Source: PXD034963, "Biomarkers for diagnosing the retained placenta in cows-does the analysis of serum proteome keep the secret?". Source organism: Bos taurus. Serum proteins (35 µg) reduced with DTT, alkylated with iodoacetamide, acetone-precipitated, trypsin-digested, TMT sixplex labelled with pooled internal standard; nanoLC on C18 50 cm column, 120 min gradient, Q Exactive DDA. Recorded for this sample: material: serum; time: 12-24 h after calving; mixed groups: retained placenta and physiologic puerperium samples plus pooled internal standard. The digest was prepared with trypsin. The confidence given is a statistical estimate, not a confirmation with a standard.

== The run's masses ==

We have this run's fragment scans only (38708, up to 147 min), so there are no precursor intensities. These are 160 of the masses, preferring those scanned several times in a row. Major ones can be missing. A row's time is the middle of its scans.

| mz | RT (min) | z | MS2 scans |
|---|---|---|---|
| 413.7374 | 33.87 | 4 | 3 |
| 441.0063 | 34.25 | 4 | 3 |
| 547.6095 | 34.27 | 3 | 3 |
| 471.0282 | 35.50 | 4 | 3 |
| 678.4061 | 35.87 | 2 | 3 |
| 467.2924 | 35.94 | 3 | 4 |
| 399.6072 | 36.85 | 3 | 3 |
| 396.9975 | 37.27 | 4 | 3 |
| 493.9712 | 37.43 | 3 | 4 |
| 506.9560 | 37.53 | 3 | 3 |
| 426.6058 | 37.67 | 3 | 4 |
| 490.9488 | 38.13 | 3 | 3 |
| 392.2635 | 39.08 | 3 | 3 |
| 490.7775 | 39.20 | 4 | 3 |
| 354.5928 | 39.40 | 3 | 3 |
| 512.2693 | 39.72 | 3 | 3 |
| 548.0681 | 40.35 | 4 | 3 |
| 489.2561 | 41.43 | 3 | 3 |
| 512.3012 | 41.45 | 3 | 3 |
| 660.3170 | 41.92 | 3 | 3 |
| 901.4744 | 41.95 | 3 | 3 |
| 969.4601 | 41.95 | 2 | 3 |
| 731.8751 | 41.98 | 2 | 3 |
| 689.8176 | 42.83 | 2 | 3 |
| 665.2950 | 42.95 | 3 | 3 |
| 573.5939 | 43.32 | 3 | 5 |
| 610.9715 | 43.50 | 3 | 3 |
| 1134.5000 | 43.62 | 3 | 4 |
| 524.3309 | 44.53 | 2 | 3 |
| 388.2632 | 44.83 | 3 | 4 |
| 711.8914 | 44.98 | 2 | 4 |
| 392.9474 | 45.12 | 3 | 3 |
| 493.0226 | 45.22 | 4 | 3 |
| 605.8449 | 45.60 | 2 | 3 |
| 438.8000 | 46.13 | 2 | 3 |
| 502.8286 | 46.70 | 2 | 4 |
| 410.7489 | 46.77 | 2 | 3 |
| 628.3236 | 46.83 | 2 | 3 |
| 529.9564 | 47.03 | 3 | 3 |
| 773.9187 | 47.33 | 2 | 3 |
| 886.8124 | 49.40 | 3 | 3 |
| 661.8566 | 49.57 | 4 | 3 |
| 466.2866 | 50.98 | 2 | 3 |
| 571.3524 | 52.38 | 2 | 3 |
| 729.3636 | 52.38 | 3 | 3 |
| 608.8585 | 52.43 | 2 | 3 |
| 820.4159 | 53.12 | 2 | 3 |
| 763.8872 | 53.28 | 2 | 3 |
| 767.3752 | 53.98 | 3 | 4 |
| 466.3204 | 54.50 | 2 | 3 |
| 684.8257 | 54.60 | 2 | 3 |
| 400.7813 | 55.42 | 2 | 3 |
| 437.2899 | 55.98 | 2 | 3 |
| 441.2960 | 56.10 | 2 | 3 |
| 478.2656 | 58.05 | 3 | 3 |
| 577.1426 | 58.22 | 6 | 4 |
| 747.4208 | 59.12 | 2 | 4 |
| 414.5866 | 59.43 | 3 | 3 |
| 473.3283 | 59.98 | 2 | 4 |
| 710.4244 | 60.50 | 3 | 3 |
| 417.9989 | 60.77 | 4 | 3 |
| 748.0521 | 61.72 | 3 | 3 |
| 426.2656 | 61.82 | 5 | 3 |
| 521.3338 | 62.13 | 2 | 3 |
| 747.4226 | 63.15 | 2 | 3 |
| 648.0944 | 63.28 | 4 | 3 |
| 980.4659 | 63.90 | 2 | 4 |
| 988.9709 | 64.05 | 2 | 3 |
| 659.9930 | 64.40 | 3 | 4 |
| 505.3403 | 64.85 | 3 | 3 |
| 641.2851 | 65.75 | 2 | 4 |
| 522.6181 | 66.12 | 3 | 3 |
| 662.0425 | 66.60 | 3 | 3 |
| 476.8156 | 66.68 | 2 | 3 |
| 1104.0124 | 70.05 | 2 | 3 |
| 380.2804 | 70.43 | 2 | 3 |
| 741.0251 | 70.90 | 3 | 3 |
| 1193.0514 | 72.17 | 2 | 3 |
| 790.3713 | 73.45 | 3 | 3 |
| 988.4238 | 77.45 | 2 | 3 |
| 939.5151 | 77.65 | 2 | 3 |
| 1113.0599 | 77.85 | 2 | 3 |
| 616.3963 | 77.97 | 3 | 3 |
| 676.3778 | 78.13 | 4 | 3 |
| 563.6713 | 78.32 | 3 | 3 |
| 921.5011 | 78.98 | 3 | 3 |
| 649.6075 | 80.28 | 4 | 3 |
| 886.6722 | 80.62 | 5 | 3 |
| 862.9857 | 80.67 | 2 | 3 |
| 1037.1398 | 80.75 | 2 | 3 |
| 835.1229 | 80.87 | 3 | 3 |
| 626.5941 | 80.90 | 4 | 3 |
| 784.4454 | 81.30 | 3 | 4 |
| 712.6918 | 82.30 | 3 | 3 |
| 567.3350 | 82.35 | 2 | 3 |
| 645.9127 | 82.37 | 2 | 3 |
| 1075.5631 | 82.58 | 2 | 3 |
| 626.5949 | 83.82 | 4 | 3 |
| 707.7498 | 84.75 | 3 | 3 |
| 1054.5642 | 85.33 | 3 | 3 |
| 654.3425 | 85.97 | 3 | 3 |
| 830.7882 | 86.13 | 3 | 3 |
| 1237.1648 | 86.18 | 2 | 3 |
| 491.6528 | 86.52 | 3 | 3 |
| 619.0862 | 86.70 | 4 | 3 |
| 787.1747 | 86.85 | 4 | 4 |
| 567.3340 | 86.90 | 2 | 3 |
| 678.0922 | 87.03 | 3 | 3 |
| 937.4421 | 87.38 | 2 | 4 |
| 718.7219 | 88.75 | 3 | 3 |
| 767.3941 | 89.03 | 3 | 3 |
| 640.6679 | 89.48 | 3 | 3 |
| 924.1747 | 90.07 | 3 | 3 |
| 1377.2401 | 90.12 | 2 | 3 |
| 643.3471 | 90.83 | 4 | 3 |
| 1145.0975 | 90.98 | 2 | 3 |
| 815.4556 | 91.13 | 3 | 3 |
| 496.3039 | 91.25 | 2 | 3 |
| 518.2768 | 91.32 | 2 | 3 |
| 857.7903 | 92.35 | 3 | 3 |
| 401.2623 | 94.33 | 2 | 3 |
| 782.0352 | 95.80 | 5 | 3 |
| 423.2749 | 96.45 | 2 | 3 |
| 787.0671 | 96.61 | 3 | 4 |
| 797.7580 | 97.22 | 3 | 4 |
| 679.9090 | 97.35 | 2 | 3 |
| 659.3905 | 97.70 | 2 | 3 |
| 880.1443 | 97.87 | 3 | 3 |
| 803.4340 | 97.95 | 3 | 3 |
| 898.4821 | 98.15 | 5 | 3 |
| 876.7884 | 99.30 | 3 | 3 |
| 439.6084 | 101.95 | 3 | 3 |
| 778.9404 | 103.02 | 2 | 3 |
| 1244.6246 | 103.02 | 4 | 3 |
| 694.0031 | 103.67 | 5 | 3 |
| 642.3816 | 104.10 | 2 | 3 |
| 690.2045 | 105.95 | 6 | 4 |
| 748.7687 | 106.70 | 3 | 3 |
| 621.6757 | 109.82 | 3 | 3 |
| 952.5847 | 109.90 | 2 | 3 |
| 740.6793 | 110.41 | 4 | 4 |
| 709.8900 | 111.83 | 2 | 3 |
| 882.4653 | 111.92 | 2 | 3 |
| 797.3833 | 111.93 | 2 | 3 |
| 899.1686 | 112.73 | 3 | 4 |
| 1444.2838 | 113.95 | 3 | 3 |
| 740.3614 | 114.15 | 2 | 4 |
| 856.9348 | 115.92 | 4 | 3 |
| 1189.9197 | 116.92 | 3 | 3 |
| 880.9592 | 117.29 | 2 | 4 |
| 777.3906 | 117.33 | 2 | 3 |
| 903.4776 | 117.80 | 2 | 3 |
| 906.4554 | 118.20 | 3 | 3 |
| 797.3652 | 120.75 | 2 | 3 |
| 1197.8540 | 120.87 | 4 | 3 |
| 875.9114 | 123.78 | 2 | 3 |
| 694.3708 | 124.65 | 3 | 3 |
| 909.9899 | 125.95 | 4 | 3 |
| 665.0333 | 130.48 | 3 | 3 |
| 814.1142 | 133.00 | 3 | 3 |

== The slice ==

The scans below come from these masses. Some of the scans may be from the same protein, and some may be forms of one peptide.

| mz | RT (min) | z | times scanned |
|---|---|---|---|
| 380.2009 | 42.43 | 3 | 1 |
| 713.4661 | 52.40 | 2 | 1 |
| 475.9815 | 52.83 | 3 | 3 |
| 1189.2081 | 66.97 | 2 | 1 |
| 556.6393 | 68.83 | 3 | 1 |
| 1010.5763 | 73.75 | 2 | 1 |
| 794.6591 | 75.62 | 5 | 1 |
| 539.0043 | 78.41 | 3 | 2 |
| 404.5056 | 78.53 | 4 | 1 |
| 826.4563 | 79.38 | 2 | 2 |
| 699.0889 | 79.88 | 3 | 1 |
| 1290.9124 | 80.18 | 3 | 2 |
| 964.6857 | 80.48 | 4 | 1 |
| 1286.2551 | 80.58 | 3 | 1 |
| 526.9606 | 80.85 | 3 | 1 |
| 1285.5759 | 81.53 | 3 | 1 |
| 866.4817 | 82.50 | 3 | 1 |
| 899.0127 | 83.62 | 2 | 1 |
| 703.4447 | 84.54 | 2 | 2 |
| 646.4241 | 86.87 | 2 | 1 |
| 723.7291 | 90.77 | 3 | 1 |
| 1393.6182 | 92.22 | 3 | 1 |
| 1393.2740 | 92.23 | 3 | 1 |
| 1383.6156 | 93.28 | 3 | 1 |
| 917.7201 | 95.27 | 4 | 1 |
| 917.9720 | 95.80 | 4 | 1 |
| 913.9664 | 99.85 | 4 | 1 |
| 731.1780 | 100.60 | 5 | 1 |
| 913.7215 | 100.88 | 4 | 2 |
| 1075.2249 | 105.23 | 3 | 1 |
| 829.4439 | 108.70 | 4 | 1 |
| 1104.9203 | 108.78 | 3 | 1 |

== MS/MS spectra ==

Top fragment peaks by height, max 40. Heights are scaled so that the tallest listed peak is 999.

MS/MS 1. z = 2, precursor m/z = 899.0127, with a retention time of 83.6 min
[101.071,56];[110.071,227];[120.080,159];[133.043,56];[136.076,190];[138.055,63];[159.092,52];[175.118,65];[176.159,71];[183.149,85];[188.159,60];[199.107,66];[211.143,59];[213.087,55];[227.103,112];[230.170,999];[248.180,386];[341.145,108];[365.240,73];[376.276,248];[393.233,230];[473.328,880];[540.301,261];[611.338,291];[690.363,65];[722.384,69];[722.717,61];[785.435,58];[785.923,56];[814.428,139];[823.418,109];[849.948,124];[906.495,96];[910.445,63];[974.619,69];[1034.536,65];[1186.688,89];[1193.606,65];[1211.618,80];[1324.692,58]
Interpretation: (+229.16)-YFAPDSLSTIPK(+229.16)
Match probability: 99%
Other contenders: -
From: Inter-alpha-trypsin inhibitor heavy chain H4 (ITIH4, Q3T052)
Labelled peaks: 120.080 Imm-F; 136.076 Imm-Y; 183.149 internal IP-CO; 211.143 internal IP; 213.087 internal PD; 230.170 whole tag; 365.240 a1; 376.276 y1; 393.233 b1; 473.328 y2; 540.301 b2; 611.338 b3; 823.418 b5; 910.445 b6; 974.619 y7; 1186.688 y9; 1193.606 b9-H2O; 1211.618 b9; 1324.692 b10

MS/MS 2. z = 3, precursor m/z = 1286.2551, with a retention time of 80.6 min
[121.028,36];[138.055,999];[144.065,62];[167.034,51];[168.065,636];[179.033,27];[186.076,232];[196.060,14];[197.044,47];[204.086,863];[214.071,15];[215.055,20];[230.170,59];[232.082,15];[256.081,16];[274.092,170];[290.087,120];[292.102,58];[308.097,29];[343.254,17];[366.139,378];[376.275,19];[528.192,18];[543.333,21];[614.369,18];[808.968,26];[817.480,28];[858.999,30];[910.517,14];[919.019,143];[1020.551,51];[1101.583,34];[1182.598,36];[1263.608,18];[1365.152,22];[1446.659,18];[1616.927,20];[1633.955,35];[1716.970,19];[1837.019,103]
Interpretation: (+229.16)-LAEALTTSQN(+2220.77)K(+229.16) selected as M+2
Match probability: 90%
Other contenders: -
From: Inter-alpha-trypsin inhibitor heavy chain H4 (ITIH4, Q3T052)
Labelled peaks: 138.055 HexNAc fragment oxonium; 144.065 HexNAc fragment oxonium; 168.065 HexNAc-2H2O oxonium; 186.076 HexNAc-H2O oxonium; 204.086 HexNAc oxonium; 230.170 whole tag; 274.092 NeuAc-H2O oxonium; 290.087 NeuGc-H2O oxonium; 292.102 NeuAc oxonium; 308.097 NeuGc oxonium; 343.254 b1; 366.139 HexHexNAc oxonium; 376.275 y1; 528.192 Hex2HexNAc oxonium; 543.333 b3; 614.369 b4; 817.480 Y0^2; 919.019 Y1^2; 1020.551 Y2^2; 1101.583 Y3^2; 1182.598 Y4^2; 1633.955 Y0; 1837.019 Y1

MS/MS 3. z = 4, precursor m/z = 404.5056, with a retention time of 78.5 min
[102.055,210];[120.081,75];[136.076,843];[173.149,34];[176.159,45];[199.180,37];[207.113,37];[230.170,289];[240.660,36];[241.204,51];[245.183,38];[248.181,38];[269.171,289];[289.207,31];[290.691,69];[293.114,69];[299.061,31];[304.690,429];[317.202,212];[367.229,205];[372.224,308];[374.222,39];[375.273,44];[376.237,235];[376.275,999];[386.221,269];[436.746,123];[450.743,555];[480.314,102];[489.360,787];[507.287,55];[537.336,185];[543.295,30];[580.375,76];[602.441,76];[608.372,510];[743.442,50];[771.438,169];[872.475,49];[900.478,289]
Interpretation: (+229.16)-HLGAYELLLK(+229.16)
Match probability: 99%
Other contenders: -
From: Inter-alpha-trypsin inhibitor heavy chain H4 (ITIH4, Q3T052)
Labelled peaks: 102.055 Imm-E; 136.076 Imm-Y; 230.170 whole tag; 240.660 b2^2; 245.183 y2^2; 269.171 b3^2; 293.114 internal YE; 304.690 b4^2; 367.229 b1; 376.275 y1; 386.221 b5^2; 450.743 b6^2; 480.314 b2; 489.360 y2; 507.287 b7^2; 537.336 b3; 580.375 a4; 602.441 y3; 608.372 b4; 743.442 a5; 771.438 b5; 900.478 b6

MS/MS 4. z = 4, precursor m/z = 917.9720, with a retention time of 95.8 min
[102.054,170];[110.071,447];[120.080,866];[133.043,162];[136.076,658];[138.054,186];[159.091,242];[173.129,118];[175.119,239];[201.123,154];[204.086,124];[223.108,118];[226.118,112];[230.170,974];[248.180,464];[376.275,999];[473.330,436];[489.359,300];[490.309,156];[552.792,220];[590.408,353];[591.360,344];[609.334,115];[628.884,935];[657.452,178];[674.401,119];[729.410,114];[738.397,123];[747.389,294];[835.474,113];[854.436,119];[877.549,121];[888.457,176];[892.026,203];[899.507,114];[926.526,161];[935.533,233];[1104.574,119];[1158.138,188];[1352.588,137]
Interpretation: (+229.16)-HLQMDIHIFEPQGISFLETESTFM(+15.99)TNK(+229.16) selected as M+1
Match probability: 90%
Other contenders: -
From: Inter-alpha-trypsin inhibitor heavy chain H4 (ITIH4, Q3T052)
Labelled peaks: 102.054 Imm-E; 110.071 Imm-H; 120.080 Imm-F; 230.170 whole tag; 376.275 y1; 490.309 y2; 552.792 b7^2; 591.360 y3; 609.334 b8^2; 674.401 y4-CH4SO; 738.397 y4; 747.389 b10^2; 854.436 b5; 888.457 b13^2; 1104.574 b7

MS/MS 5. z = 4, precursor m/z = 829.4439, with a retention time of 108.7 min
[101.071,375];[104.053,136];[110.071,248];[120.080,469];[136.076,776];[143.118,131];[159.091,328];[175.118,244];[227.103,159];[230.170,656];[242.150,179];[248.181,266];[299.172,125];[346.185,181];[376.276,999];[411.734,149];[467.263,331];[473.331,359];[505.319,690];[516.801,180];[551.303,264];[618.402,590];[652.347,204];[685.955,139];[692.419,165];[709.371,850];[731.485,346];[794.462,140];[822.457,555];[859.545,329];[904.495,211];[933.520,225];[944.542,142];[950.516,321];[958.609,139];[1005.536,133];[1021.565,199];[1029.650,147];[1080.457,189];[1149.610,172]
Interpretation: (+229.16)-SYATGIQAQGGTNINDAMLM(+15.99)AVQLLEK(+229.16) selected as M+3
Match probability: 50%
Other contenders: (+229.16)-SYATGIQAQGGTNINDAM(+15.99)LMAVQLLEK(+229.16) selected as M+3 [45%]
Same sequence; the site is what is uncertain.
From: Inter-alpha-trypsin inhibitor heavy chain H4 (ITIH4, Q3T052)
Labelled peaks under the best match: 101.071 Imm-Q; 104.053 Imm-M; 136.076 Imm-Y; 230.170 whole tag; 242.150 internal IQ; 299.172 internal GIQ; 376.276 y1; 505.319 y2; 551.303 b3; 618.402 y3; 652.347 b4; 709.371 b5; 731.485 y4; 794.462 a6; 822.457 b6; 859.545 y5; 950.516 b7; 958.609 y6; 1029.650 y7; 1149.610 b9

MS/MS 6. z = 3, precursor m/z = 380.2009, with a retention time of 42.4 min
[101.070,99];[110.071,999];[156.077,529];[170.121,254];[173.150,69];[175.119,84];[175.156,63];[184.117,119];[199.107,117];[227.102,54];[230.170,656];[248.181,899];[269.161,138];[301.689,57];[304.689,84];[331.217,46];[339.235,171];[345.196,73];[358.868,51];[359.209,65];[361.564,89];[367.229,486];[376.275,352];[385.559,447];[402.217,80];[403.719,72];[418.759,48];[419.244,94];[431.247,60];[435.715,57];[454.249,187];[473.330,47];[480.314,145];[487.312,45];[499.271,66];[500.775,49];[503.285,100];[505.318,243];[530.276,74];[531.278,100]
Interpretation: (+229.16)-HLQM(+15.99)DIH
Match probability: 98%
Other contenders: -
From: Inter-alpha-trypsin inhibitor heavy chain H4 (ITIH4, Q3T052)
Labelled peaks: 101.070 Imm-Q; 110.071 Imm-H; 156.077 y1; 184.117 b1^2; 230.170 whole tag; 269.161 y2; 304.689 b3^2; 339.235 a1; 358.868 precursor-CH4SO^3; 367.229 b1; 435.715 b5^2; 480.314 b2

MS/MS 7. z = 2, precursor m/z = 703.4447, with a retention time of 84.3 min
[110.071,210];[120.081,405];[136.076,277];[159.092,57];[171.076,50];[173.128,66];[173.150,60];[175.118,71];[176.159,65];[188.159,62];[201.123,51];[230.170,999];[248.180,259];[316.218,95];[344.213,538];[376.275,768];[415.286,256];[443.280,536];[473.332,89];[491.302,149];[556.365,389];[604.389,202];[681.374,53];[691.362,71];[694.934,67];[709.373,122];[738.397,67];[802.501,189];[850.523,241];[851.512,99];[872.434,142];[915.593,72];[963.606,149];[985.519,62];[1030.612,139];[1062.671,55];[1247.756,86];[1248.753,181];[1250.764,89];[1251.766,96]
Interpretation: (+229.16)-NVIFVIDK(+229.16)
Match probability: 99%
Other contenders: -
From: Inter-alpha-trypsin inhibitor heavy chain H4 (ITIH4, Q3T052)
Labelled peaks: 120.081 Imm-F; 230.170 whole tag; 316.218 a1; 344.213 b1; 376.275 y1; 415.286 a2; 443.280 b2; 491.302 y2; 556.365 b3; 604.389 y3; 694.934 precursor-NH3^2; 802.501 b5; 850.523 y5; 915.593 b6; 963.606 y6; 1030.612 b7; 1062.671 y7

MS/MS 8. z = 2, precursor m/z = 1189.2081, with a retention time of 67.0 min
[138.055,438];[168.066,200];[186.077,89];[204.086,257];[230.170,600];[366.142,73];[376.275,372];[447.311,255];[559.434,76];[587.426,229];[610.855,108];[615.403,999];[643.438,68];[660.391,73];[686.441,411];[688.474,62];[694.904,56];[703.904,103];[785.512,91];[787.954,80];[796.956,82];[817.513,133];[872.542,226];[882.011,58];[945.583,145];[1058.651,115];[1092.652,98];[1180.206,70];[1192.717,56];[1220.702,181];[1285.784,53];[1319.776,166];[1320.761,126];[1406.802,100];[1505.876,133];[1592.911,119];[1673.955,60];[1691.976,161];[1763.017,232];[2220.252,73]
Interpretation: (+229.16)-K(+229.16)TEQFQVSVSVAPAAK(+229.16)
Match probability: 99%
Other contenders: -
From: Inter-alpha-trypsin inhibitor heavy chain H4 (ITIH4, Q3T052)
Labelled peaks: 230.170 whole tag; 376.275 y1; 447.311 y2; 559.434 a1; 587.426 b1; 615.403 y4; 686.441 y5; 688.474 b2; 694.904 b8-H2O^2; 703.904 b8^2; 785.512 y6; 787.954 b10-H2O^2; 796.956 b10^2; 817.513 b3; 872.542 y7; 882.011 b12^2; 945.583 b4; 1058.651 y9; 1092.652 b5; 1180.206 precursor-H2O^2; 1192.717 a6; 1220.702 b6; 1285.784 y11; 1319.776 b7; 1406.802 b8; 1505.876 b9; 1592.911 b10; 1673.955 b11-H2O; 1691.976 b11; 1763.017 b12

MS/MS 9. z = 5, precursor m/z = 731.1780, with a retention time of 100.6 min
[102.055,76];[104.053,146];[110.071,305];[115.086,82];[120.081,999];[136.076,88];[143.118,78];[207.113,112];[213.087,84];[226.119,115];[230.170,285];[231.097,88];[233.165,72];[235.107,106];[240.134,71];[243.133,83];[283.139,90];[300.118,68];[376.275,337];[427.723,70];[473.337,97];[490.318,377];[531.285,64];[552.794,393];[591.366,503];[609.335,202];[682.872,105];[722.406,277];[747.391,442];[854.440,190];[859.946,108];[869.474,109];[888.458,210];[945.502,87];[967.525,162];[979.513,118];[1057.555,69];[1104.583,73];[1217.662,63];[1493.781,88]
Interpretation: (+229.16)-HLQMDIHIFEPQGISFLETESTFMTNK(+229.16)
Match probability: 99%
Other contenders: -
From: Inter-alpha-trypsin inhibitor heavy chain H4 (ITIH4, Q3T052)
Labelled peaks: 102.055 Imm-E; 104.053 Imm-M; 110.071 Imm-H; 120.081 Imm-F; 207.113 internal SF-CO; 213.087 internal ET-H2O; 226.119 internal PQ; 230.170 whole tag; 231.097 internal ET; 235.107 internal SF; 243.133 internal LE; 283.139 internal PQG; 376.275 y1; 427.723 b5^2; 490.318 y2; 552.794 b7^2; 591.366 y3; 609.335 b8^2; 682.872 b9^2; 722.406 y4; 747.391 b10^2; 854.440 b5; 859.946 b12^2; 869.474 y5; 888.458 b13^2; 967.525 b6; 979.513 b15-H2O^2; 1057.555 y7; 1104.583 b7; 1217.662 b8; 1493.781 b10

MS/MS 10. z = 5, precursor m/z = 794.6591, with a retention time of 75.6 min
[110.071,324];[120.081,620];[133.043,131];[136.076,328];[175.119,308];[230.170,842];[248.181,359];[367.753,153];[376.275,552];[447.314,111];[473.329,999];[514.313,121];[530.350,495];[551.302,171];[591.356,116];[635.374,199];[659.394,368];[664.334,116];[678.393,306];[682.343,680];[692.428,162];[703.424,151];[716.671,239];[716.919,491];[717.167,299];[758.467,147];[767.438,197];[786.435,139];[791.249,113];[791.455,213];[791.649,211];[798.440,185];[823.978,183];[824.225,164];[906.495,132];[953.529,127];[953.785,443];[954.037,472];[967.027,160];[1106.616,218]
Interpretation: (+229.16)-FK(+229.16)PTLSQQQK(+229.16)YPEK(+229.16)QDTVIDGSFIVR
Match probability: 30%
Other contenders: (+229.16)-FK(+229.16)PTLSQQQK(+229.16)YPEK(+229.16)QDTVLDGSFIVR [30%]
Leucine and isoleucine cannot be told apart here.
From: Inter-alpha-trypsin inhibitor heavy chain H4 (ITIH4, Q3T052), if the peptide is right
Labelled peaks under the best match: 120.081 Imm-F; 136.076 Imm-Y; 175.119 y1; 230.170 whole tag; 367.753 b2^2; 678.393 y6; 791.249 precursor-NH3^5; 791.455 precursor-NH3^5+i; 791.649 precursor-NH3^5+2i; 906.495 y8; 967.027 y15^2; 1106.616 y10

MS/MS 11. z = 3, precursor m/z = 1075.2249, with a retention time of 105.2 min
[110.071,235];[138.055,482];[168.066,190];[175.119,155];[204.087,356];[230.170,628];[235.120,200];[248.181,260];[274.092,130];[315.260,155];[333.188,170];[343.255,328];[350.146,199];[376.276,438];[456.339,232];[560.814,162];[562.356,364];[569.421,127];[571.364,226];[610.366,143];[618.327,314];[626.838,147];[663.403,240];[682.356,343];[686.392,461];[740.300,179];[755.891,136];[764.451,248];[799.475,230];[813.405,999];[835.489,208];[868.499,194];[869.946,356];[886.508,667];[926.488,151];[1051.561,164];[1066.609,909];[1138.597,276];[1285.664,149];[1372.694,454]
Interpretation: (+229.16)-ILDDLSPHDQFDLISFSSEATTWK(+229.16)
Match probability: 99%
Other contenders: -
From: Inter-alpha-trypsin inhibitor heavy chain H4 (ITIH4, Q3T052)
Labelled peaks: 110.071 Imm-H; 230.170 whole tag; 235.120 internal PH; 315.260 a1; 343.255 b1; 350.146 internal PHD; 376.276 y1; 456.339 b2; 560.814 b8^2; 562.356 y2; 571.364 b3; 618.327 b9^2; 663.403 y3; 682.356 b10^2; 686.392 b4; 740.300 internal PHDQFD; 755.891 b11^2; 764.451 y4; 799.475 b5; 813.405 b12^2; 835.489 y5; 868.499 b6-H2O; 869.946 b13^2; 886.508 b6; 926.488 b14^2; 1051.561 y7; 1138.597 y8; 1285.664 y9; 1372.694 y10

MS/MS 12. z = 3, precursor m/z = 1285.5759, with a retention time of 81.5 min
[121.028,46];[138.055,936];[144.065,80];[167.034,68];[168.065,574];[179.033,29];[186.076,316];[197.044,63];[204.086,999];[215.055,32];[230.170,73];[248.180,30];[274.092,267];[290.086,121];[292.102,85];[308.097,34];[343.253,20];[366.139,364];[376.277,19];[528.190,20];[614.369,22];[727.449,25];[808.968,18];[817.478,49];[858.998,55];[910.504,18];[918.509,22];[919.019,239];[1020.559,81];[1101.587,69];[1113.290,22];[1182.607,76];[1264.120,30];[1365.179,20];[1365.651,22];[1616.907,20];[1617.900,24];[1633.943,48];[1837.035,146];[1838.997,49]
Interpretation: (+229.16)-LAEALTTSQN(+2220.77)K(+229.16)
Match probability: 90%
Other contenders: -
From: Inter-alpha-trypsin inhibitor heavy chain H4 (ITIH4, Q3T052)
Labelled peaks: 138.055 HexNAc fragment oxonium; 144.065 HexNAc fragment oxonium; 168.065 HexNAc-2H2O oxonium; 186.076 HexNAc-H2O oxonium; 204.086 HexNAc oxonium; 230.170 whole tag; 274.092 NeuAc-H2O oxonium; 290.086 NeuGc-H2O oxonium; 292.102 NeuAc oxonium; 308.097 NeuGc oxonium; 343.253 b1; 366.139 HexHexNAc oxonium; 376.277 y1; 528.190 Hex2HexNAc oxonium; 614.369 b4; 727.449 b5; 817.478 Y0^2; 919.019 Y1^2; 1020.559 Y2^2; 1101.587 Y3^2; 1182.607 Y4^2; 1633.943 Y0; 1837.035 Y1

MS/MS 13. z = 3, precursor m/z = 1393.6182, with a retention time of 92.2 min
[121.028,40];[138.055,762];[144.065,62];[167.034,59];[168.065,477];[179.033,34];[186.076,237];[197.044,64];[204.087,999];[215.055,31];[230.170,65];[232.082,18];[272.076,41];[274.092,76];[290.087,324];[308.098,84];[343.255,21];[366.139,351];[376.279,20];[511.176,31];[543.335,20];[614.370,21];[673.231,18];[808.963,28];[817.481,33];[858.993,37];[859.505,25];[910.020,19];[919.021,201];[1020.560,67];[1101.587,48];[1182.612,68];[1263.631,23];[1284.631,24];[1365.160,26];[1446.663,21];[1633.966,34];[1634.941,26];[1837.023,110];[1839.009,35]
Interpretation: (+229.16)-LAEALTTSQN(+2544.87)K(+229.16)
Match probability: 90%
Other contenders: -
From: Inter-alpha-trypsin inhibitor heavy chain H4 (ITIH4, Q3T052)
Labelled peaks: 138.055 HexNAc fragment oxonium; 144.065 HexNAc fragment oxonium; 168.065 HexNAc-2H2O oxonium; 186.076 HexNAc-H2O oxonium; 204.087 HexNAc oxonium; 230.170 whole tag; 274.092 NeuAc-H2O oxonium; 290.087 NeuGc-H2O oxonium; 308.098 NeuGc oxonium; 343.255 b1; 366.139 HexHexNAc oxonium; 376.279 y1; 543.335 b3; 614.370 b4; 817.481 Y0^2; 919.021 Y1^2; 1020.560 Y2^2; 1101.587 Y3^2; 1182.612 Y4^2; 1263.631 Y5^2; 1633.966 Y0; 1837.023 Y1

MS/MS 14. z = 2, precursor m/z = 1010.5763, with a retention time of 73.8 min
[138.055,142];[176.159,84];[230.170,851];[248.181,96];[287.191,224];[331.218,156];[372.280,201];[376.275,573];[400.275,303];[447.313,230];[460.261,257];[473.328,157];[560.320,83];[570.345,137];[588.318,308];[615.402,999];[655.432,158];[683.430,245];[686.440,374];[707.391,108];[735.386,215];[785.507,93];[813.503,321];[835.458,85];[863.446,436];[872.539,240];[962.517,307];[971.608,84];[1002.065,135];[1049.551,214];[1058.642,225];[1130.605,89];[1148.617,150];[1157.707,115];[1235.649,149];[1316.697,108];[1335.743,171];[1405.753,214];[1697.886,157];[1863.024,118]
Against scan 8, the neutral mass is about 357.26 Da lighter. Recurring here: that scan's y1, y2, y4, y5, y6, y7 and y9. Moved by the same mass: that scan's b2 to 331.218 (b1 here), b3 to 460.261 (b2 here), b4 to 588.318 (b3 here), b5 to 735.386 (b4 here), b6 to 863.446 (b5 here).
Interpretation: (+229.16)-TEQFQVSVSVAPAAK(+229.16)
Match probability: 99%
Other contenders: -
From: Inter-alpha-trypsin inhibitor heavy chain H4 (ITIH4, Q3T052)
Labelled peaks: 230.170 whole tag; 331.218 b1; 376.275 y1; 447.313 y2; 460.261 b2; 560.320 a3; 588.318 b3; 615.402 y4; 686.440 y5; 707.391 a4; 735.386 b4; 785.507 y6; 863.446 b5; 872.539 y7; 962.517 b6; 971.608 y8; 1002.065 precursor-NH3^2; 1049.551 b7; 1058.642 y9; 1130.605 b8-H2O; 1148.617 b8; 1157.707 y10; 1235.649 b9; 1316.697 b10-H2O; 1405.753 b11

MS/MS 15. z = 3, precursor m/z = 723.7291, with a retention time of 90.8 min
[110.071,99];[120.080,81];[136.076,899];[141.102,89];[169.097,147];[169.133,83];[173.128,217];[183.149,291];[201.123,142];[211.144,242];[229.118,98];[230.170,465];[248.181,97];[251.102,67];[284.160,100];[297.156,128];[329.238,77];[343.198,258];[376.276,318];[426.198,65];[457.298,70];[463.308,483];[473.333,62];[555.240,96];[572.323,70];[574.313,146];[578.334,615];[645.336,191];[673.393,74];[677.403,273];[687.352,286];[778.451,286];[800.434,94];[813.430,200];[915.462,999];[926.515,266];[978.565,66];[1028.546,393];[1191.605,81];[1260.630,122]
Interpretation: (+229.16)-VQN(+0.98)DIDIYSLTVDSK(+229.16)
Match probability: 99%
Other contenders: -
From: Inter-alpha-trypsin inhibitor heavy chain H4 (ITIH4, Q3T052)
Labelled peaks: 136.076 Imm-Y; 173.128 internal SL-CO; 201.123 internal SL; 229.118 internal DI; 230.170 whole tag; 251.102 internal YS; 329.238 b1; 376.276 y1; 457.298 b2; 463.308 y2; 572.323 b3; 578.334 y3; 677.403 y4; 687.352 b4; 778.451 y5; 800.434 b5; 915.462 b6; 978.565 y7; 1028.546 b7; 1191.605 b8; 1260.630 b9-H2O

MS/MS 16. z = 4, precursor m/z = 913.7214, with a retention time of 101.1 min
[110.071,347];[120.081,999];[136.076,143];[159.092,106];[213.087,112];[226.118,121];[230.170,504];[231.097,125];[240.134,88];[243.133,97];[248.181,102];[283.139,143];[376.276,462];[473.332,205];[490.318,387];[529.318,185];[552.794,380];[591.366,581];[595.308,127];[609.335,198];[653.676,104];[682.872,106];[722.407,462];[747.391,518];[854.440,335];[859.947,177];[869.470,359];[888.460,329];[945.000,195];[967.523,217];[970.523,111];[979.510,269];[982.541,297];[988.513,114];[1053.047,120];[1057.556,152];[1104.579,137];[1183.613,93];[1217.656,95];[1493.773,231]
The same neutral mass as scan 9, in a different charge state. Recurring here: that scan's b12^2, b13^2, y1, y2, y3, y4, y5 and y7.
Interpretation: (+229.16)-HLQMDIHIFEPQGISFLETESTFMTNK(+229.16)
Match probability: 99%
Other contenders: -
From: Inter-alpha-trypsin inhibitor heavy chain H4 (ITIH4, Q3T052)
Labelled peaks: 110.071 Imm-H; 120.081 Imm-F; 213.087 internal ET-H2O; 226.118 internal PQ; 230.170 whole tag; 231.097 internal ET; 243.133 internal LE; 283.139 internal PQG; 376.276 y1; 490.318 y2; 552.794 b7^2; 591.366 y3; 609.335 b8^2; 682.872 b9^2; 722.407 y4; 747.391 b10^2; 854.440 b5; 859.947 b12^2; 869.470 y5; 888.460 b13^2; 945.000 b14^2; 967.523 b6; 970.523 y6; 979.510 b15-H2O^2; 988.513 b15^2; 1053.047 b16-H2O^2; 1057.556 y7; 1104.579 b7; 1217.656 b8; 1493.773 b10

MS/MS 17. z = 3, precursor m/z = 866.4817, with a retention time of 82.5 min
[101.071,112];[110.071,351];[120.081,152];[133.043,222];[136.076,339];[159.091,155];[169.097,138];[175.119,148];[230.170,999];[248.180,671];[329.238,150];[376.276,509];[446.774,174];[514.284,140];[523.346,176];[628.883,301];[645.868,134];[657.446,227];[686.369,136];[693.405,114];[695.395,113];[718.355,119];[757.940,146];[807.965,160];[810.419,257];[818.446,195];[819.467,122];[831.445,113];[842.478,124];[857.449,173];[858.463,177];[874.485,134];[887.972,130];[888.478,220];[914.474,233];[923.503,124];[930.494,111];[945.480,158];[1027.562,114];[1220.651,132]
Interpretation: (+229.16)-VQNDIDIYSLTVDSK(+229.16)VSSR
Match probability: 90%
Other contenders: -
From: Inter-alpha-trypsin inhibitor heavy chain H4 (ITIH4, Q3T052)
Labelled peaks: 101.071 Imm-Q; 136.076 Imm-Y; 175.119 y1; 230.170 whole tag; 329.238 b1; 446.774 y6^2; 686.369 b4; 695.395 y11-H2O^2; 842.478 y13^2; 914.474 b6; 1027.562 b7

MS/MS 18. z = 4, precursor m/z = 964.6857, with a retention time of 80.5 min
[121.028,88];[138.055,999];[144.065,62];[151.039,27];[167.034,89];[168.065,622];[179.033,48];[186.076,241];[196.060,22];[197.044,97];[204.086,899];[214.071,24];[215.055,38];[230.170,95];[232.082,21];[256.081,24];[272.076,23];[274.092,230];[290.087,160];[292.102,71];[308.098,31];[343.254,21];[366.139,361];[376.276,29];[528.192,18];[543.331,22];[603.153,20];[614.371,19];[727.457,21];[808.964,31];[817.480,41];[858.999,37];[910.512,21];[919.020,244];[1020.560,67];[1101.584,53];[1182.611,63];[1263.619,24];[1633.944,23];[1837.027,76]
Interpretation: (+229.16)-LAEALTTSQN(+2220.77)K(+229.16) selected as M+1
Match probability: 90%
Other contenders: -
From: Inter-alpha-trypsin inhibitor heavy chain H4 (ITIH4, Q3T052)
Labelled peaks: 138.055 HexNAc fragment oxonium; 144.065 HexNAc fragment oxonium; 168.065 HexNAc-2H2O oxonium; 186.076 HexNAc-H2O oxonium; 204.086 HexNAc oxonium; 230.170 whole tag; 274.092 NeuAc-H2O oxonium; 290.087 NeuGc-H2O oxonium; 292.102 NeuAc oxonium; 308.098 NeuGc oxonium; 343.254 b1; 366.139 HexHexNAc oxonium; 376.276 y1; 528.192 Hex2HexNAc oxonium; 543.331 b3; 614.371 b4; 727.457 b5; 817.480 Y0^2; 919.020 Y1^2; 1020.560 Y2^2; 1101.584 Y3^2; 1182.611 Y4^2; 1633.944 Y0; 1837.027 Y1

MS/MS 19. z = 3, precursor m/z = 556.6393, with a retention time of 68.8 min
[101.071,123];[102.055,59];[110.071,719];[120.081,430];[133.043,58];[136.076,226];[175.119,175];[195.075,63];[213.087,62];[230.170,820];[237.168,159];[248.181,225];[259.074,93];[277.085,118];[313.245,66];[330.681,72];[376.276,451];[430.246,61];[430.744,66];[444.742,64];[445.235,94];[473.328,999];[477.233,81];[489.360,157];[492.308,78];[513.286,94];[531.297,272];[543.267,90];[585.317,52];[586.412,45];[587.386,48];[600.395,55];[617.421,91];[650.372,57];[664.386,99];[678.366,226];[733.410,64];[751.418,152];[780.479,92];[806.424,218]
Interpretation: (+229.16)-EATFQM(+15.99)ELPK(+229.16)
Match probability: 99%
Other contenders: -
From: Inter-alpha-trypsin inhibitor heavy chain H4 (ITIH4, Q3T052)
Labelled peaks: 101.071 Imm-Q; 102.055 Imm-E; 120.081 Imm-F; 230.170 whole tag; 237.168 y2^2; 259.074 internal M(+15.99)E-H2O; 277.085 internal M(+15.99)E; 376.276 y1; 430.246 b2; 473.328 y2; 513.286 b3-H2O; 531.297 b3; 586.412 y3; 650.372 a4; 678.366 b4; 806.424 b5
Apparently also in the isolation window: (+229.16)-FSISSHYQLK(+229.16), 3+, precursor 556.66. Ions: 489.360 y2; 617.421 y3; 664.386 b4; 751.418 b5; 780.479 y4

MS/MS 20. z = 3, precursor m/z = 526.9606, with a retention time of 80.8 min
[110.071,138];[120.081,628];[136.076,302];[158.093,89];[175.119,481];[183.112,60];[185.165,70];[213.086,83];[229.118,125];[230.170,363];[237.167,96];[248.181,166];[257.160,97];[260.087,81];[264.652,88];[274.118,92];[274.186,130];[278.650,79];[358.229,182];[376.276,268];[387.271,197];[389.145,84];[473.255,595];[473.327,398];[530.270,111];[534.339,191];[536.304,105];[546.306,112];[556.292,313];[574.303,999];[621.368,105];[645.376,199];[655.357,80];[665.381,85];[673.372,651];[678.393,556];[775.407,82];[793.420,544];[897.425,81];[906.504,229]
Interpretation: (+229.16)-QDTVIDGSFIVR
Match probability: 50%
Other contenders: (+229.16)-QDTVLDGSFIVR [50%]
Leucine and isoleucine cannot be told apart here.
From: Inter-alpha-trypsin inhibitor heavy chain H4 (ITIH4, Q3T052)
Labelled peaks under the best match: 120.081 Imm-F; 158.093 y1-NH3; 175.119 y1; 229.118 internal ID; 230.170 whole tag; 257.160 y2-NH3; 260.087 internal DGS; 274.186 y2; 358.229 b1; 387.271 y3; 473.255 b2; 534.339 y4; 546.306 a3; 556.292 b3-H2O; 574.303 b3; 621.368 y5; 645.376 a4; 655.357 b4-H2O; 673.372 b4; 678.393 y6; 775.407 y7-H2O; 793.420 y7; 906.504 y8

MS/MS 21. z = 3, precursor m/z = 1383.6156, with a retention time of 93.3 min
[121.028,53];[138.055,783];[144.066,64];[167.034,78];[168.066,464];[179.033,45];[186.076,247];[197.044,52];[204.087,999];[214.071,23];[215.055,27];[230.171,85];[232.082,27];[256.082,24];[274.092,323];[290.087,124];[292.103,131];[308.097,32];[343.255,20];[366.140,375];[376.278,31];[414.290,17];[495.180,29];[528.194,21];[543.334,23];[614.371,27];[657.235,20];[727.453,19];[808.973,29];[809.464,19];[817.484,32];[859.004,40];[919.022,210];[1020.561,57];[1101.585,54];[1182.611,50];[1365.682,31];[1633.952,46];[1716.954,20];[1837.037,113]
Interpretation: (+229.16)-LAEALTTSQNK(+229.16) plus an N-glycan near 2515 Da; its composition is open
Match probability: 90%
Other contenders: -
From: Inter-alpha-trypsin inhibitor heavy chain H4 (ITIH4, Q3T052)
Labelled peaks: 138.055 HexNAc fragment oxonium; 144.066 HexNAc fragment oxonium; 168.066 HexNAc-2H2O oxonium; 186.076 HexNAc-H2O oxonium; 204.087 HexNAc oxonium; 230.171 whole tag; 343.255 b1; 366.140 HexHexNAc oxonium; 376.278 y1; 414.290 b2; 528.194 Hex2HexNAc oxonium; 543.334 b3; 614.371 b4; 727.453 b5; 817.484 Y0^2; 919.022 Y1^2; 1020.561 Y2^2; 1101.585 Y3^2; 1182.611 Y4^2; 1633.952 Y0; 1837.037 Y1

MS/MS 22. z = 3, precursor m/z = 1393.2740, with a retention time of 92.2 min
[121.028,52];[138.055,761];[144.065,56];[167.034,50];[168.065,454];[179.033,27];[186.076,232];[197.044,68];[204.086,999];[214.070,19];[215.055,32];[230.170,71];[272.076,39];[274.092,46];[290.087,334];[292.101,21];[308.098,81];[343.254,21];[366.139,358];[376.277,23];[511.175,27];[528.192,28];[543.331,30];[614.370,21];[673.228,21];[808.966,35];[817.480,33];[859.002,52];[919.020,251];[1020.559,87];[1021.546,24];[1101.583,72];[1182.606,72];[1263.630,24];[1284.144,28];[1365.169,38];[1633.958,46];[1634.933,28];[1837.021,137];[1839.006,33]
Interpretation: (+229.16)-LAEALTTSQNK(+229.16) plus an N-glycan near 2544 Da; its composition is open
Match probability: 90%
Other contenders: -
From: Inter-alpha-trypsin inhibitor heavy chain H4 (ITIH4, Q3T052)
Labelled peaks: 138.055 HexNAc fragment oxonium; 144.065 HexNAc fragment oxonium; 168.065 HexNAc-2H2O oxonium; 186.076 HexNAc-H2O oxonium; 204.086 HexNAc oxonium; 230.170 whole tag; 290.087 NeuGc-H2O oxonium; 308.098 NeuGc oxonium; 343.254 b1; 366.139 HexHexNAc oxonium; 376.277 y1; 528.192 Hex2HexNAc oxonium; 543.331 b3; 614.370 b4; 817.480 Y0^2; 919.020 Y1^2; 1020.559 Y2^2; 1101.583 Y3^2; 1182.606 Y4^2; 1263.630 Y5^2; 1633.958 Y0; 1837.021 Y1

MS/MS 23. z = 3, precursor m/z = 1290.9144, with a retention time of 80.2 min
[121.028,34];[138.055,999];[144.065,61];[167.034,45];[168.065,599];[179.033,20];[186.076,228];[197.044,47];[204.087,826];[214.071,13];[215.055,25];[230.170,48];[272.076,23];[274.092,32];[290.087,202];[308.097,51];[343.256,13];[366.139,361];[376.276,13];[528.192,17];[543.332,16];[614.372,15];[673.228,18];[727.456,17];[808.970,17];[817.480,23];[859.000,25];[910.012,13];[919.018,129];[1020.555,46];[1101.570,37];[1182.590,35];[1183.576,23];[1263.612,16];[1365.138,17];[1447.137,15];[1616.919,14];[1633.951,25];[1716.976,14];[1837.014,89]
Interpretation: (+229.16)-LAEALTTSQNK(+229.16) carrying about 2237 Da of N-glycan of unsettled composition
Match probability: 90%
Other contenders: -
From: Inter-alpha-trypsin inhibitor heavy chain H4 (ITIH4, Q3T052)
Labelled peaks: 138.055 HexNAc fragment oxonium; 144.065 HexNAc fragment oxonium; 168.065 HexNAc-2H2O oxonium; 186.076 HexNAc-H2O oxonium; 204.087 HexNAc oxonium; 230.170 whole tag; 290.087 NeuGc-H2O oxonium; 308.097 NeuGc oxonium; 343.256 b1; 366.139 HexHexNAc oxonium; 376.276 y1; 528.192 Hex2HexNAc oxonium; 543.332 b3; 614.372 b4; 727.456 b5; 817.480 Y0^2; 919.018 Y1^2; 1020.555 Y2^2; 1633.951 Y0

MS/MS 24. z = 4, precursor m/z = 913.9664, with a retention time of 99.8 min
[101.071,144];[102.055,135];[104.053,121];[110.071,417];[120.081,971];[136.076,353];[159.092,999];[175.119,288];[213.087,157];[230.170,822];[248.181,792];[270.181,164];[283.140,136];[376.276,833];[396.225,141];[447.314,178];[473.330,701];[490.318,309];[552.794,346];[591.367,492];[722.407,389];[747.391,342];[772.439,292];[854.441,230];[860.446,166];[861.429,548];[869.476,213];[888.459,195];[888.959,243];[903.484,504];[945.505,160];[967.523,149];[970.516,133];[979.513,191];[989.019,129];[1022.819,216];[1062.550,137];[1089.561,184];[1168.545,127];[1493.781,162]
Compared with scan 16, the neutral mass is about 0.98 Da heavier. Shared peaks include that scan's b10, b10^2, y1, y2, y3, y4, y5 and y6. Shifted by that mass, divided by the ion's charge: that scan's b12^2 to 860.446, b13^2 to 888.959, b14^2 to 945.505, b15^2 to 989.019.
Interpretation: (+229.16)-HLQMDIHIFEPQ(+0.98)GISFLETESTFMTNK(+229.16)
Match probability: 95%
Other contenders: -
From: Inter-alpha-trypsin inhibitor heavy chain H4 (ITIH4, Q3T052)
Labelled peaks: 101.071 Imm-Q; 102.055 Imm-E; 104.053 Imm-M; 110.071 Imm-H; 120.081 Imm-F; 230.170 whole tag; 376.276 y1; 490.318 y2; 552.794 b7^2; 591.367 y3; 722.407 y4; 747.391 b10^2; 854.441 b5; 860.446 b12^2; 869.476 y5; 888.959 b13^2; 945.505 b14^2; 967.523 b6; 970.516 y6; 989.019 b15^2; 1062.550 b16^2; 1493.781 b10

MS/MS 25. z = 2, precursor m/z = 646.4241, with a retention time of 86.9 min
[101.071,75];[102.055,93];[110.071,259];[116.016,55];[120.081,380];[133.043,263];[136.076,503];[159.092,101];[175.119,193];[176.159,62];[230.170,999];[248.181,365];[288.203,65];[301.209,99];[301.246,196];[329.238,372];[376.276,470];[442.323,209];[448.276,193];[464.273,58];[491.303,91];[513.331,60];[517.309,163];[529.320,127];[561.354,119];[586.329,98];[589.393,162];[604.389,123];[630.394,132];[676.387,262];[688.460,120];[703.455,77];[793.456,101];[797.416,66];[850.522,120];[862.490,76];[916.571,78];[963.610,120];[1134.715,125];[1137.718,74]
Against scan 7, this peptide measures about 114.04 Da lighter. The peaks in common include scan 7's y1, y2, y3, y5 and y6. Moved by the same mass: scan 7's b2 to 329.238 (b1 here), b3 to 442.323 (b2 here), b5 to 688.460 (b4 here), b7 to 916.571 (b6 here).
Interpretation: (+229.16)-VIFVIDK(+229.16)
Match probability: 99%
Other contenders: -
From: Inter-alpha-trypsin inhibitor heavy chain H4 (ITIH4, Q3T052)
Labelled peaks: 120.081 Imm-F; 230.170 whole tag; 301.246 a1; 329.238 b1; 376.276 y1; 442.323 b2; 491.303 y2; 589.393 b3; 604.389 y3; 688.460 b4; 703.455 y4; 850.522 y5; 916.571 b6; 963.610 y6

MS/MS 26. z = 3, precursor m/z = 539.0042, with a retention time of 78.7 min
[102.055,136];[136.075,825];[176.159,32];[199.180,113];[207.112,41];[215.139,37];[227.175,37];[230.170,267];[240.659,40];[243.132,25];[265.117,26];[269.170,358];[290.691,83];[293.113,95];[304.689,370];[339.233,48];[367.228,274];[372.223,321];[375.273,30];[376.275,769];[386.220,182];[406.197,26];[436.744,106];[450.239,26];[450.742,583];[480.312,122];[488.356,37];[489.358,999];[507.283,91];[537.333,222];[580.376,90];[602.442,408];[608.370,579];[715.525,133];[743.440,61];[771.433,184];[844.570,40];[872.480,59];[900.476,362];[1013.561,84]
Same neutral mass as scan 3, at another charge and at about the same time. Recurring here: scan 3's b5, b5^2, b6, b6^2, b7^2, y1, y2 and y3.
Interpretation: (+229.16)-HLGAYELLLK(+229.16)
Match probability: 99%
Other contenders: -
From: Inter-alpha-trypsin inhibitor heavy chain H4 (ITIH4, Q3T052)
Labelled peaks: 102.055 Imm-E; 136.075 Imm-Y; 199.180 internal LL-CO; 215.139 internal EL-CO; 227.175 internal LL; 230.170 whole tag; 240.659 b2^2; 243.132 internal EL; 265.117 internal YE-CO; 269.170 b3^2; 293.113 internal YE; 304.689 b4^2; 339.233 a1; 367.228 b1; 376.275 y1; 386.220 b5^2; 406.197 internal YEL; 450.742 b6^2; 480.312 b2; 489.358 y2; 507.283 b7^2; 537.333 b3; 580.376 a4; 602.442 y3; 608.370 b4; 715.525 y4; 743.440 a5; 771.433 b5; 844.570 y5; 872.480 a6; 900.476 b6; 1013.561 b7

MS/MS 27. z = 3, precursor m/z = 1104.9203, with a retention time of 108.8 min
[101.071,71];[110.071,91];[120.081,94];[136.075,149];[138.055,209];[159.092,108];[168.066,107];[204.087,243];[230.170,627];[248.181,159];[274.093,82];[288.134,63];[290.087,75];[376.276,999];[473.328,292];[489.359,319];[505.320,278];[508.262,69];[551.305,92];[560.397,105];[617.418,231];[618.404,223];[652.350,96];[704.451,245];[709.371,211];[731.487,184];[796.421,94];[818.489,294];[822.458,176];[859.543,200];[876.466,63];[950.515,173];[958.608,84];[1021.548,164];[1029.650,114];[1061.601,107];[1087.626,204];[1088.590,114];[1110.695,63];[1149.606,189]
Interpretation: (+229.16)-SYATGIQAQGGTNINDAMLM(+15.99)AVQLLEK(+229.16) selected as M+1
Match probability: 55%
Other contenders: (+229.16)-SYATGIQAQGGTNINDAM(+15.99)LMAVQLLEK(+229.16) selected as M+1 [40%]
Same sequence; the site is what is uncertain.
From: Inter-alpha-trypsin inhibitor heavy chain H4 (ITIH4, Q3T052)
Labelled peaks under the best match: 101.071 Imm-Q; 136.075 Imm-Y; 230.170 whole tag; 376.276 y1; 505.320 y2; 551.305 b3; 618.404 y3; 652.350 b4; 709.371 b5; 731.487 y4; 822.458 b6; 859.543 y5; 950.515 b7; 958.608 y6; 1021.548 b8; 1029.650 y7; 1149.606 b9

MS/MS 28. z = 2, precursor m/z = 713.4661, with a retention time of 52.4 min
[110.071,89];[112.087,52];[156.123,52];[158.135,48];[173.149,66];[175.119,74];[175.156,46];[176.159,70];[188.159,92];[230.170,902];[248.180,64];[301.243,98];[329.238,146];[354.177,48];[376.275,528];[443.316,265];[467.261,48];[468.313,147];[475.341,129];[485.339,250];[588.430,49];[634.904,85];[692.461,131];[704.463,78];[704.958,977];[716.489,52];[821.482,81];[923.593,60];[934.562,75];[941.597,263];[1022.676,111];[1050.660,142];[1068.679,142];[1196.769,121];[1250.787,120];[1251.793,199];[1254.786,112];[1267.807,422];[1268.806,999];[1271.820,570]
Interpretation: (+229.16)-VRPQQLVK(+229.16)
Match probability: 99%
Other contenders: -
From: Inter-alpha-trypsin inhibitor heavy chain H4 (ITIH4, Q3T052)
Labelled peaks: 112.087 Imm-R-NH3; 230.170 whole tag; 301.243 a1; 329.238 b1; 354.177 internal PQQ; 376.275 y1; 467.261 internal PQQL; 468.313 b2-NH3; 475.341 y2; 485.339 b2; 588.430 y3; 704.463 precursor-H2O^2; 704.958 precursor-NH3^2; 716.489 y4; 821.482 b5-NH3; 934.562 b6-NH3; 941.597 y6; 1050.660 b7

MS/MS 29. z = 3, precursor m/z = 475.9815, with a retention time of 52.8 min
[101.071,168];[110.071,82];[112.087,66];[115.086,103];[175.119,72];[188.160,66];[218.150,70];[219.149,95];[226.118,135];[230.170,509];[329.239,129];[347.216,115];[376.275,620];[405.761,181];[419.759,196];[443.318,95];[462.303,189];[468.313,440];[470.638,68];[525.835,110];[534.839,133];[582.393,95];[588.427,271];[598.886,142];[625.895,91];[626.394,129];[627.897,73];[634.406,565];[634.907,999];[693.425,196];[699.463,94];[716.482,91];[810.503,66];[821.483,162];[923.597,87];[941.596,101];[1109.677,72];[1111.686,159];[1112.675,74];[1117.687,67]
Same neutral mass as scan 28, at another charge and at about the same time. The peaks in common include scan 28's b1, y1, y3, y4 and y6.
Interpretation: (+229.16)-VRPQQLVK(+229.16)
Match probability: 99%
Other contenders: -
From: Inter-alpha-trypsin inhibitor heavy chain H4 (ITIH4, Q3T052)
Labelled peaks: 101.071 Imm-Q; 112.087 Imm-R-NH3; 230.170 whole tag; 329.239 b1; 347.216 b4-NH3^2; 376.275 y1; 419.759 b5^2; 468.313 b2-NH3; 525.835 b7^2; 582.393 b3; 588.427 y3; 693.425 b4-NH3; 699.463 y4-NH3; 716.482 y4; 821.483 b5-NH3; 941.596 y6

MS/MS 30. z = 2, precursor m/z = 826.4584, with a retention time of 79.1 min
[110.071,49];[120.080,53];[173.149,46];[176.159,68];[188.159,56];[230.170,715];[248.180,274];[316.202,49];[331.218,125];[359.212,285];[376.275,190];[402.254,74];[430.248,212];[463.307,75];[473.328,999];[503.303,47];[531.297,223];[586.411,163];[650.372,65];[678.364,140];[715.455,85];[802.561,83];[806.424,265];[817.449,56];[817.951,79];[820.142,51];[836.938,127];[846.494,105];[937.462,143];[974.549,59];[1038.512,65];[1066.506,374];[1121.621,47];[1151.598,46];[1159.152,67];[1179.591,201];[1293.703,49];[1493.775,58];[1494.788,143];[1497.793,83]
Compared with scan 19, this peptide measures about 15.99 Da lighter. The peaks in common include scan 19's b2, b3, b4, b5, y1, y2 and y3.
Interpretation: (+229.16)-EATFQMELPK(+229.16)
Match probability: 99%
Other contenders: -
From: Inter-alpha-trypsin inhibitor heavy chain H4 (ITIH4, Q3T052)
Labelled peaks: 120.080 Imm-F; 230.170 whole tag; 331.218 a1; 359.212 b1; 376.275 y1; 402.254 a2; 430.248 b2; 473.328 y2; 503.303 a3; 531.297 b3; 586.411 y3; 650.372 a4; 678.364 b4; 715.455 y4; 806.424 b5; 817.449 precursor-H2O^2; 817.951 precursor-NH3^2; 846.494 y5; 937.462 b6; 974.549 y6; 1038.512 a7; 1066.506 b7; 1121.621 y7; 1151.598 a8; 1179.591 b8; 1293.703 y9

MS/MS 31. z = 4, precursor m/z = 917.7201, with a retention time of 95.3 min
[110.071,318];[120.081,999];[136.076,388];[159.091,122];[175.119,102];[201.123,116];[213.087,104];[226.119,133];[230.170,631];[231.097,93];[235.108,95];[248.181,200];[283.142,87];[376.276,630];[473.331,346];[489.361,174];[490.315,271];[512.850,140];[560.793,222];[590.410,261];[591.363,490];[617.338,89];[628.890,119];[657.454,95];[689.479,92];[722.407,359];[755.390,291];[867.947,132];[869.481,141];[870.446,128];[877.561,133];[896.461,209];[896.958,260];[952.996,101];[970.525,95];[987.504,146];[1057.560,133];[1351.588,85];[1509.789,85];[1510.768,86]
Against scan 16, the neutral mass is about 15.99 Da heavier. Recurring here: scan 16's y1, y2, y3, y4, y5, y6 and y7. Moved by the same mass, divided by the ion's charge: that scan's b5 to 870.446, b7^2 to 560.793, b8^2 to 617.338, b10 to 1509.789, b10^2 to 755.390.
Interpretation: (+229.16)-HLQM(+15.99)DIHIFEPQGISFLETESTFMTNK(+229.16)
Match probability: 98%
Other contenders: -
From: Inter-alpha-trypsin inhibitor heavy chain H4 (ITIH4, Q3T052)
Labelled peaks: 110.071 Imm-H; 120.081 Imm-F; 201.123 internal IS; 213.087 internal ET-H2O; 226.119 internal PQ; 230.170 whole tag; 231.097 internal ET; 235.108 internal SF; 283.142 internal PQG; 376.276 y1; 490.315 y2; 560.793 b7^2; 591.363 y3; 617.338 b8^2; 722.407 y4; 755.390 b10^2; 867.947 b12^2; 869.481 y5; 870.446 b5; 896.461 b13^2; 896.958 b13^2+i; 952.996 b14^2; 970.525 y6; 987.504 b15-H2O^2; 1057.560 y7; 1509.789 b10

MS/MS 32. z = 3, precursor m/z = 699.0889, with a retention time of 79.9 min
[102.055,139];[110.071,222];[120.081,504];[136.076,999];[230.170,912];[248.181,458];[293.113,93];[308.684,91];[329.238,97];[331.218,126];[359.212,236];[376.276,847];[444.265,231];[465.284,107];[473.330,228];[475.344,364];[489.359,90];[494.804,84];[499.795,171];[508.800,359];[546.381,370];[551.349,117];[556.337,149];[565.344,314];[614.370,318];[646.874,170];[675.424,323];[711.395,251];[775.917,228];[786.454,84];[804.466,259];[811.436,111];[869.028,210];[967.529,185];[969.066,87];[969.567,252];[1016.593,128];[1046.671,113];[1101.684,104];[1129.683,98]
Interpretation: (+229.16)-RWK(+229.16)LC(+57.02)AFEGIK(+229.16)
Match probability: 30%
Other contenders: (+229.16)-LAEALTTSQ(+0.98)NK(+229.16)TK(+229.16) selected as M+2 [15%]; (+229.16)-LAEALTTSQN(+0.98)K(+229.16)TK(+229.16) selected as M+2 [15%]; (+229.16)-LAEALTTSQNK(+229.16)TK(+229.16) selected as M+3 [10%]
Labelled peaks under the best match: 102.055 Imm-E; 120.081 Imm-F; 230.170 whole tag; 376.276 y1; 489.359 y2; 546.381 y3; 675.424 y4; 804.466 y5-H2O

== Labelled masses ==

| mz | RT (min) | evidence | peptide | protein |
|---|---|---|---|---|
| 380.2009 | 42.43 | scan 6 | (+229.16)-HLQM(+15.99)DIH | ITIH4 |
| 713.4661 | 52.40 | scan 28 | (+229.16)-VRPQQLVK(+229.16) | ITIH4 |
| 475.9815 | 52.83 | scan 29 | (+229.16)-VRPQQLVK(+229.16) | ITIH4 |
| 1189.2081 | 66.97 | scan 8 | (+229.16)-K(+229.16)TEQFQVSVSVAPAAK(+229.16) | ITIH4 |
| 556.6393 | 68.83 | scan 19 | (+229.16)-EATFQM(+15.99)ELPK(+229.16) | ITIH4 |
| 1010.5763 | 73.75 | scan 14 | (+229.16)-TEQFQVSVSVAPAAK(+229.16) | ITIH4 |
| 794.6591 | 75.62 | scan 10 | (+229.16)-FK(+229.16)PTLSQQQK(+229.16)YPEK(+229.16)QDTVIDGSFIVR (only a guess) | ITIH4, if the peptide is right |
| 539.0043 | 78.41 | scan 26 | (+229.16)-HLGAYELLLK(+229.16) | ITIH4 |
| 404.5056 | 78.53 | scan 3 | (+229.16)-HLGAYELLLK(+229.16) | ITIH4 |
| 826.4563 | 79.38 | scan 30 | (+229.16)-EATFQMELPK(+229.16) | ITIH4 |
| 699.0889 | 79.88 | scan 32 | (+229.16)-RWK(+229.16)LC(+57.02)AFEGIK(+229.16) (only a guess) | - |
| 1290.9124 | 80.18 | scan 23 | (+229.16)-LAEALTTSQNK(+229.16) with an N-glycan of about 2237 Da, composition not settled | ITIH4 |
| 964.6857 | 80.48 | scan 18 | (+229.16)-LAEALTTSQN(+2220.77)K(+229.16) selected as M+1 | ITIH4 |
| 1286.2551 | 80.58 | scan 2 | (+229.16)-LAEALTTSQN(+2220.77)K(+229.16) selected as M+2 | ITIH4 |
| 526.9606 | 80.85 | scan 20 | (+229.16)-QDTVIDGSFIVR (I or L uncertain) | ITIH4 |
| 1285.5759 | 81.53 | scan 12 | (+229.16)-LAEALTTSQN(+2220.77)K(+229.16) | ITIH4 |
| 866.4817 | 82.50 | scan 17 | (+229.16)-VQNDIDIYSLTVDSK(+229.16)VSSR | ITIH4 |
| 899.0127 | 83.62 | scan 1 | (+229.16)-YFAPDSLSTIPK(+229.16) | ITIH4 |
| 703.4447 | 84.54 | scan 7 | (+229.16)-NVIFVIDK(+229.16) | ITIH4 |
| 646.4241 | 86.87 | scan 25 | (+229.16)-VIFVIDK(+229.16) | ITIH4 |
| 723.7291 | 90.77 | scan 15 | (+229.16)-VQN(+0.98)DIDIYSLTVDSK(+229.16) | ITIH4 |
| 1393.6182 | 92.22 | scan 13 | (+229.16)-LAEALTTSQN(+2544.87)K(+229.16) | ITIH4 |
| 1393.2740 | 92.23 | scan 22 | (+229.16)-LAEALTTSQNK(+229.16) plus an N-glycan near 2544 Da; its composition is open | ITIH4 |
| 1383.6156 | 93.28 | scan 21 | (+229.16)-LAEALTTSQNK(+229.16) carrying about 2515 Da of N-glycan of unsettled composition | ITIH4 |
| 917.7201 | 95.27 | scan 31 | (+229.16)-HLQM(+15.99)DIHIFEPQGISFLETESTFMTNK(+229.16) | ITIH4 |
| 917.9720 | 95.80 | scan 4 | (+229.16)-HLQMDIHIFEPQGISFLETESTFM(+15.99)TNK(+229.16) selected as M+1 | ITIH4 |
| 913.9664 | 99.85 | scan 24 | (+229.16)-HLQMDIHIFEPQ(+0.98)GISFLETESTFMTNK(+229.16) | ITIH4 |
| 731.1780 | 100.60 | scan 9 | (+229.16)-HLQMDIHIFEPQGISFLETESTFMTNK(+229.16) | ITIH4 |
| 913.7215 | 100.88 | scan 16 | (+229.16)-HLQMDIHIFEPQGISFLETESTFMTNK(+229.16) | ITIH4 |
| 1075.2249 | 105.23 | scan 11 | (+229.16)-ILDDLSPHDQFDLISFSSEATTWK(+229.16) | ITIH4 |
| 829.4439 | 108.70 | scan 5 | (+229.16)-SYATGIQAQGGTNINDAMLM(+15.99)AVQLLEK(+229.16) selected as M+3 (site uncertain) | ITIH4 |
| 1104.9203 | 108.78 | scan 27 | (+229.16)-SYATGIQAQGGTNINDAMLM(+15.99)AVQLLEK(+229.16) selected as M+1 (site uncertain) | ITIH4 |

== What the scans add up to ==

- Scans 1, 2, 3, 4, 5, 6, 7, 8, 9, 11, 12, 13, 14, 15, 16, 17, 18, 19, 20, 21, 22, 23, 24, 25, 26, 27, 28, 29, 30 and 31: 16 peptides of Inter-alpha-trypsin inhibitor heavy chain H4 (ITIH4, Q3T052). These scans cover residues 30-48, 67-76, 125-140, 154-209, 230-241, 263-282, 301-324 and 340-366 of its 916 residues. Scan 10 may belong here too.